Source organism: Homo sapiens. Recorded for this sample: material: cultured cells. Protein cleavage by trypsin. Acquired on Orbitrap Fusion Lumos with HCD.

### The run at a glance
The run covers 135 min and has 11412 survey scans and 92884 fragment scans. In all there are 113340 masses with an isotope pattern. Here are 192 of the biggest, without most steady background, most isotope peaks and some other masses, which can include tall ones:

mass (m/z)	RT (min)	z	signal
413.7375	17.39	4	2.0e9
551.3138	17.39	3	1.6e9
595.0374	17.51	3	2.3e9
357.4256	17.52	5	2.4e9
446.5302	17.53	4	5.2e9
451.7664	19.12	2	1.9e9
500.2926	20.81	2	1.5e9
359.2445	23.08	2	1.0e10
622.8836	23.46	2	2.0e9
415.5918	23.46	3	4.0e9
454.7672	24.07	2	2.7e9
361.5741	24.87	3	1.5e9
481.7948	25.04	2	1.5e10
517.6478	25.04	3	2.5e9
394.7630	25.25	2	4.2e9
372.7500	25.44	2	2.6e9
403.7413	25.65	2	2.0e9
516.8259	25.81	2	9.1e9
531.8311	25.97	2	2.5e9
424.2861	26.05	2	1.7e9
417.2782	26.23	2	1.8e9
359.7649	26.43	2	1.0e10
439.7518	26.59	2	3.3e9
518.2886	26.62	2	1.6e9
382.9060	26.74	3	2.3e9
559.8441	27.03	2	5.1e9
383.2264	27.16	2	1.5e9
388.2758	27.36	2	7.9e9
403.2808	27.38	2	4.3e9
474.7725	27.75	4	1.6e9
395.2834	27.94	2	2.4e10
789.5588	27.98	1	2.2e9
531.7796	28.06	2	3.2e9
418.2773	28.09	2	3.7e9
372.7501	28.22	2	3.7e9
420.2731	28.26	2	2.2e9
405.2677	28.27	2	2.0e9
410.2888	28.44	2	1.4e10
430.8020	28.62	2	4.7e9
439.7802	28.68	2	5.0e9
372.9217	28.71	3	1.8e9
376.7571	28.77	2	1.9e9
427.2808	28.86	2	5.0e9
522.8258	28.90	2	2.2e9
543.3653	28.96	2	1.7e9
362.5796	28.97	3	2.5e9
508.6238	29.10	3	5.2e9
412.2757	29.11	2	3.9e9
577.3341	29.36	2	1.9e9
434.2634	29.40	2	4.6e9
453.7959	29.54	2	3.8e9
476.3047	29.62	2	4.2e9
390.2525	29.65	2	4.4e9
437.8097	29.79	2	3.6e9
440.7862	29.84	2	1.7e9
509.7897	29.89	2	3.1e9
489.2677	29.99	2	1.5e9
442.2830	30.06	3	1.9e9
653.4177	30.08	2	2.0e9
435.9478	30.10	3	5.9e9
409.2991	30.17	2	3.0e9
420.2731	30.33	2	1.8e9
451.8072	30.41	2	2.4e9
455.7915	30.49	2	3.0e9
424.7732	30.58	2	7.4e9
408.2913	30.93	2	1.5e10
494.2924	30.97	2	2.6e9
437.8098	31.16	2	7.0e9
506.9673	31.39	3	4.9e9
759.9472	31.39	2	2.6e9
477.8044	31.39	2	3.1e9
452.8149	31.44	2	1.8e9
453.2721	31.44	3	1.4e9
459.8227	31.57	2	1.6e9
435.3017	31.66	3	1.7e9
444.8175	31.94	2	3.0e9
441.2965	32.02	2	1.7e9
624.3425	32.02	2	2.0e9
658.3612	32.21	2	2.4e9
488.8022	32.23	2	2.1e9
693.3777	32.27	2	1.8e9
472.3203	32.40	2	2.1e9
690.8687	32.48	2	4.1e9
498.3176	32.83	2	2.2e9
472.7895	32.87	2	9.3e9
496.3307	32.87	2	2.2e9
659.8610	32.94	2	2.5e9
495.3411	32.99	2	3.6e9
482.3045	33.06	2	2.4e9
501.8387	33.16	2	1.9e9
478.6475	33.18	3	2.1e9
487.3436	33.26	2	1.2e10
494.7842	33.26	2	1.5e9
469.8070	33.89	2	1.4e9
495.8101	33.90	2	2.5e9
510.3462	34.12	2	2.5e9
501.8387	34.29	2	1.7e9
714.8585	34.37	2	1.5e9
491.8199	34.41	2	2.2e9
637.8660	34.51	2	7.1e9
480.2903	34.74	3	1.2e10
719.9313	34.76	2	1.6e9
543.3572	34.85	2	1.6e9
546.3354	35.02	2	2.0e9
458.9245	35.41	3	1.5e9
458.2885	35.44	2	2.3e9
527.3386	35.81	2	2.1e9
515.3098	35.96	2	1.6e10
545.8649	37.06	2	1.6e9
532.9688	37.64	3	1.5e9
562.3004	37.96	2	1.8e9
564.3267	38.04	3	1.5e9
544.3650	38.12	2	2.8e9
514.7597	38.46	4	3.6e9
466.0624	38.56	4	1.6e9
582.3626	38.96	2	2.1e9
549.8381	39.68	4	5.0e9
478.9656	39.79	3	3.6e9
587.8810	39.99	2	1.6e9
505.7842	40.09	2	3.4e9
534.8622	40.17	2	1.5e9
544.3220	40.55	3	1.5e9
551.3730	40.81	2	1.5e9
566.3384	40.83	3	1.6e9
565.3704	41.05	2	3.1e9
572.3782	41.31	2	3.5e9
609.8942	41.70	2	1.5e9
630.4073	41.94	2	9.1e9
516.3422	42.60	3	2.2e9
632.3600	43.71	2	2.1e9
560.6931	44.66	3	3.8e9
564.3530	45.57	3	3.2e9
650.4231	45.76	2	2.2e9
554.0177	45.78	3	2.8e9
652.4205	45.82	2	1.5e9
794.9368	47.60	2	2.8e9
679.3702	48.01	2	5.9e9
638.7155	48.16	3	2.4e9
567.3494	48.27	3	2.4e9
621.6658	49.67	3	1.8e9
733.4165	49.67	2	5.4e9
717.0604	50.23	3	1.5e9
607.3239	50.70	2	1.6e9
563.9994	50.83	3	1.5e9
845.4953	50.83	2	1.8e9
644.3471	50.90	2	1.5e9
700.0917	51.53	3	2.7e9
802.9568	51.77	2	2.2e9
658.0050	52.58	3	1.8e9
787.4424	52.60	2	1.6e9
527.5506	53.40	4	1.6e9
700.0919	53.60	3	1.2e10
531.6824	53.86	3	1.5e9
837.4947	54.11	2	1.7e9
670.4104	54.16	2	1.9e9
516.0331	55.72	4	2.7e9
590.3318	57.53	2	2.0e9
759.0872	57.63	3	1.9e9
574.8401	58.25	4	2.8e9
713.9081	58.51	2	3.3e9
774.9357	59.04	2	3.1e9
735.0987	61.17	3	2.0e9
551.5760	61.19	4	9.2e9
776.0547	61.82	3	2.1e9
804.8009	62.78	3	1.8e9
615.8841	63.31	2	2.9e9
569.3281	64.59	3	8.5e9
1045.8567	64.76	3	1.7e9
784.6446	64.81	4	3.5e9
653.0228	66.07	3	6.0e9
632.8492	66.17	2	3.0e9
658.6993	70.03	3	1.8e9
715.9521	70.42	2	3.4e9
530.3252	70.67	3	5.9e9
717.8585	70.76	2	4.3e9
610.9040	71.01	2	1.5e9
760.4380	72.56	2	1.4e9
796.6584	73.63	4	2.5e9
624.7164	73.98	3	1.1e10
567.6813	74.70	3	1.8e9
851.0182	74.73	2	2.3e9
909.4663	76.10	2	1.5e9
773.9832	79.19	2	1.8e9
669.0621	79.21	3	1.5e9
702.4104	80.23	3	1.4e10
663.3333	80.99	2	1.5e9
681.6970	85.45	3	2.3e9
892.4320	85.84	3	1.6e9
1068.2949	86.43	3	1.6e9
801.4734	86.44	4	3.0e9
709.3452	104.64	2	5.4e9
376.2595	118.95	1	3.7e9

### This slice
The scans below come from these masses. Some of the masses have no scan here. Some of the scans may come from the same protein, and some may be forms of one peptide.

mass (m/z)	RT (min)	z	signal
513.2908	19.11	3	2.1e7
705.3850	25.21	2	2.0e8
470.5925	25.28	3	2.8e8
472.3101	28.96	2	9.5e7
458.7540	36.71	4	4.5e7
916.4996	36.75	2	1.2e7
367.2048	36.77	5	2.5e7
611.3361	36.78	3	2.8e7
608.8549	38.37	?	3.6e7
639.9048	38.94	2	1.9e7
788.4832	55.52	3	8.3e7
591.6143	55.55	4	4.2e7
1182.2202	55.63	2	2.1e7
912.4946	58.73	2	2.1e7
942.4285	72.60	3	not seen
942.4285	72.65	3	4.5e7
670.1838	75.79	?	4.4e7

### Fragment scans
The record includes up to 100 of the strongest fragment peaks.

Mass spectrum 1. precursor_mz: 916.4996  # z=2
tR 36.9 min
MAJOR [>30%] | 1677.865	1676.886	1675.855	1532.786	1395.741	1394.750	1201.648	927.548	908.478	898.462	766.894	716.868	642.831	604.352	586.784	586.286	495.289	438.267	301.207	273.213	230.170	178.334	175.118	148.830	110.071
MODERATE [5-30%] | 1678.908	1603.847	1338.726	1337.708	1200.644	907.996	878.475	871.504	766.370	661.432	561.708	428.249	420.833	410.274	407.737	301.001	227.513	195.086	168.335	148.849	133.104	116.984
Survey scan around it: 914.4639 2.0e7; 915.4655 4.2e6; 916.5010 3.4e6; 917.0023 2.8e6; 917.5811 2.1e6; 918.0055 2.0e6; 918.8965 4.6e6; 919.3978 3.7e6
Proposed sequence: [TMT6plex]-AHGHC[Carbamidomethyl]LHEIFLLR
Conf.: 0.99
Peak assignments:
110.071: imm H
175.118: y1
230.170: cleaved tag
273.213: a1
301.207: b1
410.274: a2
438.267: b2
495.289: b3
586.286: b8^2
586.784: b8^2 13C
642.831: b9^2
661.432: y5
907.996: precursor-NH3^2
927.548: y7
1200.644: y9
1201.648: y9 13C
1337.708: y10
1394.750: y11

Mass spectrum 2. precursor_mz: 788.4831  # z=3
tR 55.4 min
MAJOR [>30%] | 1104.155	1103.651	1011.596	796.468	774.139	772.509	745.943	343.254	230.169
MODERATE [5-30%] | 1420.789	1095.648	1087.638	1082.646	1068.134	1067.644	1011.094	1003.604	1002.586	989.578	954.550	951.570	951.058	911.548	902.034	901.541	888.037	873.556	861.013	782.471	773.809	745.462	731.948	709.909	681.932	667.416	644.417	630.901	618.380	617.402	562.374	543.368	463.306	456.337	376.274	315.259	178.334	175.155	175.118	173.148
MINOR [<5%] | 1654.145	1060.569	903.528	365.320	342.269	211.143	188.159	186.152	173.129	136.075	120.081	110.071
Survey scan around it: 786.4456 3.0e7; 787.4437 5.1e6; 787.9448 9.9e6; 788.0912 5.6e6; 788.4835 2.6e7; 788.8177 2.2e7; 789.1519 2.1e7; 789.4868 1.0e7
Proposed sequence: [TMT6plex]-IISTTASK[TMT6plex]TETPIVSK[TMT6plex]
Conf.: 0.99
Peak assignments:
211.143: int. PI
230.169: cleaved tag
315.259: a1
343.254: b1
376.274: y1
456.337: b2
463.306: y2
543.368: b3
562.374: y3
630.901: b8^2
644.417: b4
745.462: b5
745.943: b10^2
772.509: y5
782.471: precursor-H2O^3
796.468: b11^2
873.556: y6
901.541: b13^2
902.034: y13-H2O^2
903.528: b7
951.058: b14^2
954.550: y14^2
1011.094: y15^2
1011.596: y15^2 13C
1103.651: y8

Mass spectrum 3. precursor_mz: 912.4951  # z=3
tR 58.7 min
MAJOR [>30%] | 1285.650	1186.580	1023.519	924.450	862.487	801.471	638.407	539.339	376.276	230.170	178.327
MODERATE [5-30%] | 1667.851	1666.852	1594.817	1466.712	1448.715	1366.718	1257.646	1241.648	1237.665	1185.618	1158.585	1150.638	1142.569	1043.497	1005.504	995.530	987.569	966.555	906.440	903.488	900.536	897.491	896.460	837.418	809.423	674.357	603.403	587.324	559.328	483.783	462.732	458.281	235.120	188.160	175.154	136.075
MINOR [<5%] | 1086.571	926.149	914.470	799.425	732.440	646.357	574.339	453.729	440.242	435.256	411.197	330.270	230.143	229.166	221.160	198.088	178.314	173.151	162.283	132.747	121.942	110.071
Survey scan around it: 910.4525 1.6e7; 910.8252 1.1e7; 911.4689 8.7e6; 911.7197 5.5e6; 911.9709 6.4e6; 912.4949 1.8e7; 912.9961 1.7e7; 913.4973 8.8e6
Proposed sequence: RIEESAIDEVVVTNTIPHEVQK[TMT6plex]
Conf.: 0.90
Peak assignments:
110.071: imm H
230.170: cleaved tag
376.276: y1
435.256: y5^2
483.783: y6^2
603.403: y3
732.440: y4
799.425: b7
896.460: b8-H2O
914.470: b8
966.555: y6
1043.497: b9
1142.569: b10
1241.648: b11

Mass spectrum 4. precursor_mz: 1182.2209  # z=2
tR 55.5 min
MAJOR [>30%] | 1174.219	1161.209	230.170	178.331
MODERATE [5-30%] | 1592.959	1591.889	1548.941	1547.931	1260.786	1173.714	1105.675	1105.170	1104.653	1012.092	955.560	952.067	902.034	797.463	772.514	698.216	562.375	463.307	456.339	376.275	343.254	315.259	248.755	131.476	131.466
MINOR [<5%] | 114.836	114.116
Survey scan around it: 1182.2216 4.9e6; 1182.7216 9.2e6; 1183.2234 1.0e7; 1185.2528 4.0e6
Same neutral mass as scan 2, at another charge and at about the same time. Shared peaks include scan 2's b1, b2, y1, y2, y3 and y5.
Proposed sequence: [TMT6plex]-IISTTASK[TMT6plex]TETPIVSK[TMT6plex]
Conf.: 0.99
Peak assignments:
230.170: cleaved tag
315.259: a1
343.254: b1
376.275: y1
456.339: b2
463.307: y2
562.375: y3
772.514: y5
902.034: y13-H2O^2
1173.714: precursor-NH3^2
1260.786: b8
1547.931: y10
1548.941: y10 13C

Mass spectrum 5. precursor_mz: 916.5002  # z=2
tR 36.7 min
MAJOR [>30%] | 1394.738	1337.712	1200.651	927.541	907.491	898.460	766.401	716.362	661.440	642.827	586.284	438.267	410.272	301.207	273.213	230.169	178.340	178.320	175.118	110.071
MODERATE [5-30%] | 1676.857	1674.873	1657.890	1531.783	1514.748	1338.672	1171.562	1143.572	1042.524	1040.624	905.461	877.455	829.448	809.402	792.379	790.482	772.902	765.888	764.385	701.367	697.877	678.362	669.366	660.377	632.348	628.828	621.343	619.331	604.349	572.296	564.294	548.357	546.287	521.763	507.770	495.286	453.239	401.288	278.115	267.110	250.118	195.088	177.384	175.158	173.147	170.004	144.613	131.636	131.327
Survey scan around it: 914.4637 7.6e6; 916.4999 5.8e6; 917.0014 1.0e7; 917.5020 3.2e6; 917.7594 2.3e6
Same precursor as scan 1 and at about the same time. Recurring here: that scan's b8^2, b9^2, y1, y5, y7, y9, y10 and y11.
Proposed sequence: [TMT6plex]-AHGHC[Carbamidomethyl]LHEIFLLR
Conf.: 0.99
Peak assignments:
110.071: imm H
175.118: y1
195.088: int. HG
230.169: cleaved tag
267.110: int. HE
273.213: a1
301.207: b1
401.288: y3
410.272: a2
438.267: b2
453.239: b6^2
495.286: b3
521.763: b7^2
548.357: y4
586.284: b8^2
604.349: a4
632.348: b4
642.827: b9^2
661.440: y5
669.366: y10^2
697.877: y11^2
716.362: b10^2
764.385: a5
766.401: y12^2
772.902: b11^2
790.482: y6
792.379: b5
829.448: b12^2
905.461: b6
907.491: precursor-H2O^2
927.541: y7
1040.624: y8
1042.524: b7
1143.572: a8
1171.562: b8
1200.651: y9
1337.712: y10
1394.738: y11
1531.783: y12
1657.890: b12

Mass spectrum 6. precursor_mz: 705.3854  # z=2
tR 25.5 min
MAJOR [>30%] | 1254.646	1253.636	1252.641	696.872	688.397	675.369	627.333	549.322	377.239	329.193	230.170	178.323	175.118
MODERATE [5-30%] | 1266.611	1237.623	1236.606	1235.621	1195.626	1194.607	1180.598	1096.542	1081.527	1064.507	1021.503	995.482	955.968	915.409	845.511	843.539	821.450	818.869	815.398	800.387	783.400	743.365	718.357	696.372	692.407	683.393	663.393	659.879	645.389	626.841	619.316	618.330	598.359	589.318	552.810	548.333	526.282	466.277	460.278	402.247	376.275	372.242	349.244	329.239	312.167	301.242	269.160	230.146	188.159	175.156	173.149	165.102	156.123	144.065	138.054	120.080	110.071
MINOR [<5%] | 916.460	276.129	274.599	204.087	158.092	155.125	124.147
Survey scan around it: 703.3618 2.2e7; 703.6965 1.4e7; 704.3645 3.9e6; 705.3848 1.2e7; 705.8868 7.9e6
Proposed sequence: [TMT6plex]-VMEEC[Carbamidomethyl]K[TMT6plex]R
Conf.: 0.95
Peak assignments:
158.092: y1-NH3
175.118: y1
230.170: cleaved tag
301.242: a1
329.239: b1
460.278: b2
589.318: b3
618.330: b6^2
675.369: y3-NH3
692.407: y3
696.372: precursor-H2O^2
696.872: precursor-NH3^2
718.357: b4
821.450: y4
1064.507: y6-NH3
1081.527: y6

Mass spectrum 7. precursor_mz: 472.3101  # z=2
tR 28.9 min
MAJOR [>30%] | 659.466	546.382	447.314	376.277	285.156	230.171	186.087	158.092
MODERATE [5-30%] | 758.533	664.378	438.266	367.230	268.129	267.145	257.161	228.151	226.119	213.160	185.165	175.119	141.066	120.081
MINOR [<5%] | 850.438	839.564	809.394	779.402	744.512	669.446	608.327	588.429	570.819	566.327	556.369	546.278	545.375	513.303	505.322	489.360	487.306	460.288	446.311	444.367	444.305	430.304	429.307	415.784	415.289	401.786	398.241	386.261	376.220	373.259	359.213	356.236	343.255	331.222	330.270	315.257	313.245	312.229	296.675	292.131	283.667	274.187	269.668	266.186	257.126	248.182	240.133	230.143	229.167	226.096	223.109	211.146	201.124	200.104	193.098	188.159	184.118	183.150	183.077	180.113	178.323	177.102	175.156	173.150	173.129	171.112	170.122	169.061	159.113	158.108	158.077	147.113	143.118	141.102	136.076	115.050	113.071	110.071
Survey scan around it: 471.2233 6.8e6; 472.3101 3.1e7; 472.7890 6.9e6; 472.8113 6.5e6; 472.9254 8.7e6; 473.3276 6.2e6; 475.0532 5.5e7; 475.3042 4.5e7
Proposed sequence: NAVIVAK[TMT6plex]
Conf.: 0.99
Peak assignments:
143.118: int. AV-CO
158.092: a2
169.061: b2-NH3
171.112: int. AV
185.165: int. VI-CO
186.087: b2
213.160: int. VI
230.171: cleaved tag
257.161: a3
267.145: b3-H2O
268.129: b3-NH3
285.156: b3
312.229: int. VIV
376.277: y1
398.241: b4
415.289: y6^2
447.314: y2
546.382: y3
659.466: y4
758.533: y5

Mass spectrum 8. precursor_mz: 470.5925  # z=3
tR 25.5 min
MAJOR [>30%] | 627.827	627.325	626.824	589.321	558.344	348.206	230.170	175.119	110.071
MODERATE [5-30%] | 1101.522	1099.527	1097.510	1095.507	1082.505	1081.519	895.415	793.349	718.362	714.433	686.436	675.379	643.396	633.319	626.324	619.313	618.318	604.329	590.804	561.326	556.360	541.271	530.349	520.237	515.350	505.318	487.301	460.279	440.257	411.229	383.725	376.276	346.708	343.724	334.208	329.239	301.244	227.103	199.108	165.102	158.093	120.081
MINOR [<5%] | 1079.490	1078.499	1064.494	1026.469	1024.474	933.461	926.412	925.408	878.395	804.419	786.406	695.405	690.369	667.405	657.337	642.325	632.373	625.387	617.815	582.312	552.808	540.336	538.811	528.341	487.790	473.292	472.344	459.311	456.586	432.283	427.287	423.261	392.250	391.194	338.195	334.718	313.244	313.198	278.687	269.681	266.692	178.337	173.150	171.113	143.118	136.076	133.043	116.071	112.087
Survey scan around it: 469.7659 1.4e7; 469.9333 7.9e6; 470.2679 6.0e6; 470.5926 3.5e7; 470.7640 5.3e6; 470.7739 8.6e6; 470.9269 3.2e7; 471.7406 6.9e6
The same neutral mass as scan 6, in a different charge state and at about the same time. Recurring here: scan 6's b1, b2, b3, b4 and y1.
Proposed sequence: [TMT6plex]-VMEEC[Carbamidomethyl]K[TMT6plex]R
Conf.: 0.99
Peak assignments:
112.087: imm R-NH3
133.043: imm C(cam)
158.093: y1-NH3
175.119: y1
230.170: cleaved tag
266.692: y2^2
301.244: a1
329.239: b1
338.195: y3-NH3^2
346.708: y3^2
411.229: y4^2
432.283: a2
460.279: b2
515.350: y2-NH3
541.271: y6^2
561.326: a3
589.321: b3
675.379: y3-NH3
690.369: a4
718.362: b4
804.419: y4-NH3
878.395: b5
933.461: y5-NH3

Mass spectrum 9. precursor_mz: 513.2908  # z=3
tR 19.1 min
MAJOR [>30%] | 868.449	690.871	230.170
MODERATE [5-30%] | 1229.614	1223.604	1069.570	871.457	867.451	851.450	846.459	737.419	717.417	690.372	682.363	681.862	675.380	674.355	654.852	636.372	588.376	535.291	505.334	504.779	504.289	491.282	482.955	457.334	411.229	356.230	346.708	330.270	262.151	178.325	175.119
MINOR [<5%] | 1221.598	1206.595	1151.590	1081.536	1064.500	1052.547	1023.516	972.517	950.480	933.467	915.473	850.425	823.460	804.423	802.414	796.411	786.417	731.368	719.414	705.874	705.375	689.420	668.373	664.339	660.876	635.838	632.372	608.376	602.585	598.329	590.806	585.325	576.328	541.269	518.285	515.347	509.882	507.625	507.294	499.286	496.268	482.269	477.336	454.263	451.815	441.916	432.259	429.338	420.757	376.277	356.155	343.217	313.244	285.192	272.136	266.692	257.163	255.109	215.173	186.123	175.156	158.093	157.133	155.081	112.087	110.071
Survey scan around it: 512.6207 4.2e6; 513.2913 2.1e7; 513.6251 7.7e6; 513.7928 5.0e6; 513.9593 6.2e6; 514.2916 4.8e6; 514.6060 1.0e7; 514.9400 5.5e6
Against scan 6, the neutral mass is about 128.09 Da heavier. Recurring here: that scan's y1 and y6. Shifted by that mass: that scan's b1 to 457.334 (b2 here), b2 to 588.376 (b3 here), b3 to 717.417 (b4 here), b4 to 846.459 (b5 here).
Proposed sequence: K[TMT6plex]VMEEC[Carbamidomethyl]K[TMT6plex]R
Conf.: 0.70
Alternative assignments: [TMT6plex]-KVMEEC[Carbamidomethyl]K[TMT6plex]R 0.25
Peak assignments for the first candidate:
112.087: imm R-NH3
158.093: y1-NH3
175.119: y1
230.170: cleaved tag
266.692: y2^2
330.270: a1
346.708: y3^2
411.229: y4^2
429.338: a2
457.334: b2
515.347: y2-NH3
541.269: y6^2
588.376: b3
590.806: y7^2
675.380: y3-NH3
689.420: a4
717.417: b4
804.423: y4-NH3
846.459: b5
933.467: y5-NH3
1064.500: y6-NH3
1081.536: y6

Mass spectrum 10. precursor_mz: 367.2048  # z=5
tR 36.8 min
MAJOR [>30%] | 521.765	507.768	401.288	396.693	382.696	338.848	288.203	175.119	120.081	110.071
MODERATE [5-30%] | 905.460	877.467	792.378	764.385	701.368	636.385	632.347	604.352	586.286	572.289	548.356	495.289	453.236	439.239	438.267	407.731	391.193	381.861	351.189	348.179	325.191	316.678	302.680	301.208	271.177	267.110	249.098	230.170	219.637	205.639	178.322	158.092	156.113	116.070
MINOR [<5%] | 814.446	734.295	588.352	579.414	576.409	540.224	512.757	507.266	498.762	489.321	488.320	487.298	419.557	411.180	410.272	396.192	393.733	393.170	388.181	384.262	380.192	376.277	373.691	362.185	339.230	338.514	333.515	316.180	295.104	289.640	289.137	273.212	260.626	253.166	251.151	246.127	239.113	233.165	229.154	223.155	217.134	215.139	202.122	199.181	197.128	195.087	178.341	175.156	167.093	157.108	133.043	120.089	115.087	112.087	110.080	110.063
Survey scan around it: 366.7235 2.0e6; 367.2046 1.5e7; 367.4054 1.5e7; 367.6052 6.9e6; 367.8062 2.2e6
Same neutral mass as scan 5, at another charge and at about the same time. The peaks in common include that scan's b5, b6, b6^2, b7^2, b8^2, y1, y3 and y4.
Proposed sequence: [TMT6plex]-AHGHC[Carbamidomethyl]LHEIFLLR
Conf.: 0.99
Peak assignments:
110.071: imm H
112.087: imm R-NH3
120.081: imm F
133.043: imm C(cam)
157.108: y1-H2O
158.092: y1-NH3
167.093: int. HG-CO
175.119: y1
195.087: int. HG
219.637: b2^2
223.155: int. LH-CO
230.170: cleaved tag
239.113: int. HE-CO
249.098: int. HE-H2O
251.151: int. LH
267.110: int. HE
271.177: y2-NH3
273.212: a1
288.203: y2
301.208: b1
316.678: b4^2
348.179: b7^3
362.185: int. LHE-H2O
380.192: int. LHE
384.262: y3-NH3
391.193: b8^3
396.693: b5^2
401.288: y3
410.272: a2
411.180: int. HC[Carbamidomethyl]L
438.267: b2
453.236: b6^2
495.289: b3
512.757: b7-H2O^2
521.765: b7^2
540.224: int. C[Carbamidomethyl]LHE
548.356: y4
586.286: b8^2
604.352: a4
632.347: b4
764.385: a5
792.378: b5
877.467: a6
905.460: b6

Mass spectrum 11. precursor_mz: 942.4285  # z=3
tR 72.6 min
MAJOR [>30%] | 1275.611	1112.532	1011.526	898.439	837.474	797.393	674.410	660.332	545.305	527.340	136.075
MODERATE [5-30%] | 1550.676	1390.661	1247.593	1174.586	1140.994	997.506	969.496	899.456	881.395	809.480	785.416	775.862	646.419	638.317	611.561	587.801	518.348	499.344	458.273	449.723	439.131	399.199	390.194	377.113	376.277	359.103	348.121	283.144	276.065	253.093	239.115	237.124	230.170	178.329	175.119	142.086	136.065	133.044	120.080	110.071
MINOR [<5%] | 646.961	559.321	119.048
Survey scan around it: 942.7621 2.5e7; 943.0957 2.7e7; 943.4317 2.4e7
Proposed sequence: [TMT6plex]-PK[Lactyl]FYC[Carbamidomethyl]DYC[Carbamidomethyl]DTYLTHDSPSVR
Conf.: 0.75
Peak assignments:
110.071: imm H
120.080: imm F
133.044: imm C(cam)
136.075: imm Y
175.119: y1
230.170: cleaved tag
239.115: int. TH
253.093: int. HD
276.065: int. C[Carbamidomethyl]D
359.103: int. C[Carbamidomethyl]DT-H2O
377.113: int. C[Carbamidomethyl]DT
390.194: y7-H2O^2
399.199: y7^2
439.131: int. YC[Carbamidomethyl]D
449.723: y8^2
458.273: y4
499.344: a2
527.340: b2
545.305: y5
587.801: y10^2
638.317: y11^2
646.419: a3
660.332: y6
674.410: b3
797.393: y7
809.480: a4
837.474: b4
898.439: y8
997.506: b5
1011.526: y9
1112.532: b6
1140.994: b15^2
1174.586: y10
1390.661: y12

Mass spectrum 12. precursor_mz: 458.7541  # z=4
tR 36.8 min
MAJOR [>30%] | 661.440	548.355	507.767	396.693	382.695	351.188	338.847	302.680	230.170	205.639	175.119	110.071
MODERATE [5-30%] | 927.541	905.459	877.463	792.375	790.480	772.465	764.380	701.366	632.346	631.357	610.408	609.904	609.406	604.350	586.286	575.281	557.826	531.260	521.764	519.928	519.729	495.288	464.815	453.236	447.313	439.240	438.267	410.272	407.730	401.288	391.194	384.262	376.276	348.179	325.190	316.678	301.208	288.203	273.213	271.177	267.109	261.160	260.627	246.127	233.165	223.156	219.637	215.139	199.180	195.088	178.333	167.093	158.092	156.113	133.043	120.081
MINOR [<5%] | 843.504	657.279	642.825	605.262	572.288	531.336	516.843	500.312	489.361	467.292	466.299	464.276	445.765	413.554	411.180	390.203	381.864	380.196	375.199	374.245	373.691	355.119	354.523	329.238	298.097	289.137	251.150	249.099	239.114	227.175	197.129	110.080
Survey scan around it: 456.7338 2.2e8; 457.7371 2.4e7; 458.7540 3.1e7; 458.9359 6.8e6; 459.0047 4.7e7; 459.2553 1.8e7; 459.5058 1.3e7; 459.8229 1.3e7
Same neutral mass as scan 10, in a different charge state and at about the same time. Recurring here: that scan's b7^2, b7^3, b8^2, b8^3, y1, y2, y3 and y4.
Proposed sequence: [TMT6plex]-AHGHC[Carbamidomethyl]LHEIFLLR
Conf.: 0.99
Peak assignments:
110.071: imm H
120.081: imm F
133.043: imm C(cam)
158.092: y1-NH3
167.093: int. HG-CO
175.119: y1
195.088: int. HG
199.180: int. LL-CO
219.637: b2^2
223.156: int. LH-CO
227.175: int. LL
230.170: cleaved tag
233.165: int. IF-CO
239.114: int. HE-CO
249.099: int. HE-H2O
251.150: int. LH
261.160: int. IF
267.109: int. HE
271.177: y2-NH3
273.213: a1
288.203: y2
298.097: int. HC[Carbamidomethyl]
301.208: b1
316.678: b4^2
348.179: b7^3
355.119: int. GHC[Carbamidomethyl]
374.245: int. IFL
380.196: int. LHE
384.262: y3-NH3
390.203: int. EIF
391.194: b8^3
396.693: b5^2
401.288: y3
410.272: a2
411.180: int. HC[Carbamidomethyl]L
438.267: b2
453.236: b6^2
464.276: y7^2
467.292: a3
495.288: b3
521.764: b7^2
548.355: y4
586.286: b8^2
604.350: a4
632.346: b4
642.825: b9^2
661.440: y5
764.380: a5
772.465: y6-H2O
790.480: y6
792.375: b5
877.463: a6
905.459: b6
927.541: y7

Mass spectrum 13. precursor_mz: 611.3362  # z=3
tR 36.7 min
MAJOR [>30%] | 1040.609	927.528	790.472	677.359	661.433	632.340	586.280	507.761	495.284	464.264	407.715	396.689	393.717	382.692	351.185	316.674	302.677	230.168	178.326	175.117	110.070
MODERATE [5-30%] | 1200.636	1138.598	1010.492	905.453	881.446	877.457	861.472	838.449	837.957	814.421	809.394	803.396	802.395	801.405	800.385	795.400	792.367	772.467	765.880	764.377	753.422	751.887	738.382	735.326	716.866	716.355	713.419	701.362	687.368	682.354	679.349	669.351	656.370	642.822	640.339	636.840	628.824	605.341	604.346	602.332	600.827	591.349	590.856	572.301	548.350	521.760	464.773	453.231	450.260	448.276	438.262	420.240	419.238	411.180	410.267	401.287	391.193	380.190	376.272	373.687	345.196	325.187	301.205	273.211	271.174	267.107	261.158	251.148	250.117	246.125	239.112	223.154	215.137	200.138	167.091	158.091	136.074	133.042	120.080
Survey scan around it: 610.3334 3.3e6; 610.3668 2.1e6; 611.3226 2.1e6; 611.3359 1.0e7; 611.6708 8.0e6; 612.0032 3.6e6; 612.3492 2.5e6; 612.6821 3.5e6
Same neutral mass as scan 12, at another charge and at about the same time. Recurring here: that scan's b8^2, b9^2, y1, y3, y4, y5, y6 and y7.
Proposed sequence: [TMT6plex]-AHGHC[Carbamidomethyl]LHEIFLLR
Conf.: 0.99
Peak assignments:
110.070: imm H
120.080: imm F
133.042: imm C(cam)
158.091: y1-NH3
175.117: y1
223.154: int. LH-CO
230.168: cleaved tag
239.112: int. HE-CO
251.148: int. LH
261.158: int. IF
267.107: int. HE
271.174: y2-NH3
273.211: a1
301.205: b1
316.674: b4^2
380.190: int. LHE
396.689: b5^2
401.287: y3
410.267: a2
411.180: int. HC[Carbamidomethyl]L
438.262: b2
453.231: b6^2
495.284: b3
521.760: b7^2
548.350: y4
586.280: b8^2
600.827: y9^2
604.346: a4
632.340: b4
642.822: b9^2
661.433: y5
669.351: y10^2
716.355: b10^2
764.377: a5
772.467: y6-H2O
790.472: y6
792.367: b5
877.457: a6
905.453: b6
927.528: y7
1040.609: y8
1200.636: y9

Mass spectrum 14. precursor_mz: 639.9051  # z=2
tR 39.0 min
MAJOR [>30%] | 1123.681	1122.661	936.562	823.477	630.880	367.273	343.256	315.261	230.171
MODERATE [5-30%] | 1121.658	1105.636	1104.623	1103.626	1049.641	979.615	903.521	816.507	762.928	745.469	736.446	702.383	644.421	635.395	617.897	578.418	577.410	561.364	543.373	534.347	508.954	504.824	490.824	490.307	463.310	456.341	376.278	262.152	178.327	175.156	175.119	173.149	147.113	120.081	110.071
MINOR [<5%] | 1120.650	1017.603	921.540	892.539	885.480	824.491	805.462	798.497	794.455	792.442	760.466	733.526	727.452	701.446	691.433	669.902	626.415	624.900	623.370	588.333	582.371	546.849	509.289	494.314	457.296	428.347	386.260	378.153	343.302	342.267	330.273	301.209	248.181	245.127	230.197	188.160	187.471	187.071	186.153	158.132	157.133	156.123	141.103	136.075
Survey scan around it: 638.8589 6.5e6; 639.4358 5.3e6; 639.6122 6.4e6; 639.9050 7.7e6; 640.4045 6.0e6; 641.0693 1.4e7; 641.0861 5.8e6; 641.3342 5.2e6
Relative to scan 4, the neutral mass is about 1084.63 Da lighter. Recurring here: that scan's b1, b2, y1 and y2.
Proposed sequence: [TMT6plex]-IISTTASK[TMT6plex]
Conf.: 0.99
Peak assignments:
230.171: cleaved tag
315.261: a1
343.256: b1
376.278: y1
428.347: a2
456.341: b2
463.310: y2
534.347: y3
543.373: b3
626.415: b4-H2O
635.395: y4
644.421: b4
727.452: b5-H2O
736.446: y5
745.469: b5
798.497: b6-H2O
805.462: y6-H2O
816.507: b6
823.477: y6
936.562: y7

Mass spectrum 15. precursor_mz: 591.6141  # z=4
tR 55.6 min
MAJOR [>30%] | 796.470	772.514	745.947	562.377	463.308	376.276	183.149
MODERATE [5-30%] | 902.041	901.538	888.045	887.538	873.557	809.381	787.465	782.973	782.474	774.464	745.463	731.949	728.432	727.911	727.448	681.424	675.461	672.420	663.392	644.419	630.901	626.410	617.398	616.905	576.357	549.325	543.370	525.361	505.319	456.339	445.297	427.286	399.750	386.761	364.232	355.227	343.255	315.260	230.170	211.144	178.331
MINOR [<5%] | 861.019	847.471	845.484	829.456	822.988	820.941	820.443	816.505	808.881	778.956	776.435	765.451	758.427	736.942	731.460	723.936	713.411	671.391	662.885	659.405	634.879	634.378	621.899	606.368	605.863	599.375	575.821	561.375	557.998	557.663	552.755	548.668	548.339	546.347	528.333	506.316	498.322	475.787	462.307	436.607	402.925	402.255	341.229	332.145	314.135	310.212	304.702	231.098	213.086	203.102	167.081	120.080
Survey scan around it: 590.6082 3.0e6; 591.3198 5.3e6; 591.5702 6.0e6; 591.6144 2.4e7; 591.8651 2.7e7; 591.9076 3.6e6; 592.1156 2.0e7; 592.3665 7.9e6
Same neutral mass as scan 4, in a different charge state and at about the same time. Shared peaks include scan 4's b1, b2, y1, y2, y3 and y5.
Proposed sequence: [TMT6plex]-IISTTASK[TMT6plex]TETPIVSK[TMT6plex]
Conf.: 0.99
Peak assignments:
183.149: int. PI-CO
203.102: int. TT
211.144: int. PI
213.086: int. TE-H2O
230.170: cleaved tag
231.098: int. TE
310.212: int. PIV
314.135: int. TET-H2O
315.260: a1
332.145: int. TET
343.255: b1
376.276: y1
386.761: y5^2
445.297: y2-H2O
456.339: b2
463.308: y2
525.361: b3-H2O
528.333: int. SK[TMT6plex]T-H2O
543.370: b3
546.347: int. SK[TMT6plex]T
562.377: y3
621.899: b8-H2O^2
626.410: b4-H2O
630.901: b8^2
644.419: b4
672.420: b9-H2O^2
675.461: y4
681.424: b9^2
736.942: b10-H2O^2
745.463: b5
745.947: b10^2
772.514: y5
787.465: b11-H2O^2
796.470: b11^2
816.505: b6
873.557: y6
901.538: b13^2
902.041: y13-H2O^2

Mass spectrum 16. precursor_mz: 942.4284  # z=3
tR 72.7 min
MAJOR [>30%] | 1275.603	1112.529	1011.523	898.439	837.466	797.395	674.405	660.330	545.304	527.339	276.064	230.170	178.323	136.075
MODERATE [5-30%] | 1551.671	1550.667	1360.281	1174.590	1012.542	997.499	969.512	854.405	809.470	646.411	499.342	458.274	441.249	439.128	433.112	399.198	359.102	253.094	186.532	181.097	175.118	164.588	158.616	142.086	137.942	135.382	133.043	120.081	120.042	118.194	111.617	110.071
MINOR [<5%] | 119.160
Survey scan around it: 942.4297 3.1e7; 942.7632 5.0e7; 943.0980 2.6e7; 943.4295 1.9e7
Proposed sequence: [TMT6plex]-PK[Lactyl]FYC[Carbamidomethyl]DYC[Carbamidomethyl]DTYLTHDSPSVR
Conf.: 0.75
Peak assignments:
110.071: imm H
120.081: imm F
133.043: imm C(cam)
136.075: imm Y
175.118: y1
230.170: cleaved tag
253.094: int. HD
276.064: int. C[Carbamidomethyl]D
399.198: y7^2
439.128: int. YC[Carbamidomethyl]D
441.249: y4-NH3
458.274: y4
499.342: a2
527.339: b2
545.304: y5
646.411: a3
660.330: y6
674.405: b3
797.395: y7
837.466: b4
898.439: y8
969.512: a5
997.499: b5
1011.523: y9
1112.529: b6
1174.590: y10
1275.603: b7
1550.667: b9
1551.671: b9 13C

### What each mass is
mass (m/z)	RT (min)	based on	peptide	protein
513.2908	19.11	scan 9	K[TMT6plex]VMEEC[Carbamidomethyl]K[TMT6plex]R (site uncertain)	VAPB
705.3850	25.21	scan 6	[TMT6plex]-VMEEC[Carbamidomethyl]K[TMT6plex]R	VAPB
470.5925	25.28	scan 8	[TMT6plex]-VMEEC[Carbamidomethyl]K[TMT6plex]R	VAPB
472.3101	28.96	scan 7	NAVIVAK[TMT6plex]	PRPSAP2 (or a close relative)
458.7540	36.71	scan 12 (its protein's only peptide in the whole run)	[TMT6plex]-AHGHC[Carbamidomethyl]LHEIFLLR	AGPS (rests on one peptide)
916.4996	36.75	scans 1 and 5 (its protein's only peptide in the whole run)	[TMT6plex]-AHGHC[Carbamidomethyl]LHEIFLLR	AGPS (rests on one peptide)
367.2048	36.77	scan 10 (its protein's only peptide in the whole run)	[TMT6plex]-AHGHC[Carbamidomethyl]LHEIFLLR	AGPS (rests on one peptide)
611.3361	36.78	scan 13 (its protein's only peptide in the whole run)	[TMT6plex]-AHGHC[Carbamidomethyl]LHEIFLLR	AGPS (rests on one peptide)
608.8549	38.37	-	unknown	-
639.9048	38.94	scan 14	[TMT6plex]-IISTTASK[TMT6plex]	VAPB
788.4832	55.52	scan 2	[TMT6plex]-IISTTASK[TMT6plex]TETPIVSK[TMT6plex]	VAPB
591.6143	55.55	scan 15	[TMT6plex]-IISTTASK[TMT6plex]TETPIVSK[TMT6plex]	VAPB
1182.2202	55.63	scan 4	[TMT6plex]-IISTTASK[TMT6plex]TETPIVSK[TMT6plex]	VAPB
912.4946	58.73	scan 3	RIEESAIDEVVVTNTIPHEVQK[TMT6plex]	PRPSAP2
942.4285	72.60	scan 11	[TMT6plex]-PK[Lactyl]FYC[Carbamidomethyl]DYC[Carbamidomethyl]DTYLTHDSPSVR (uncertain)	SNRPC, if the peptide is right
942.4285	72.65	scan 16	[TMT6plex]-PK[Lactyl]FYC[Carbamidomethyl]DYC[Carbamidomethyl]DTYLTHDSPSVR (uncertain)	SNRPC, if the peptide is right
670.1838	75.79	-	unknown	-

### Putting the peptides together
- Scans 2, 4, 6, 8, 9, 14 and 15: 4 peptides of Vesicle-associated membrane protein-associated protein B/C (VAPB, O95292). These scans cover residues 140-155 and 168-175 of its 243 residues.
- Scans 3 and 7: 2 peptides of Phosphoribosyl pyrophosphate synthase-associated protein 2 (PRPSAP2, O60256). These scans cover residues 182-188 and 309-330 of its 369 residues. 1 of the peptides could also come from a close relative.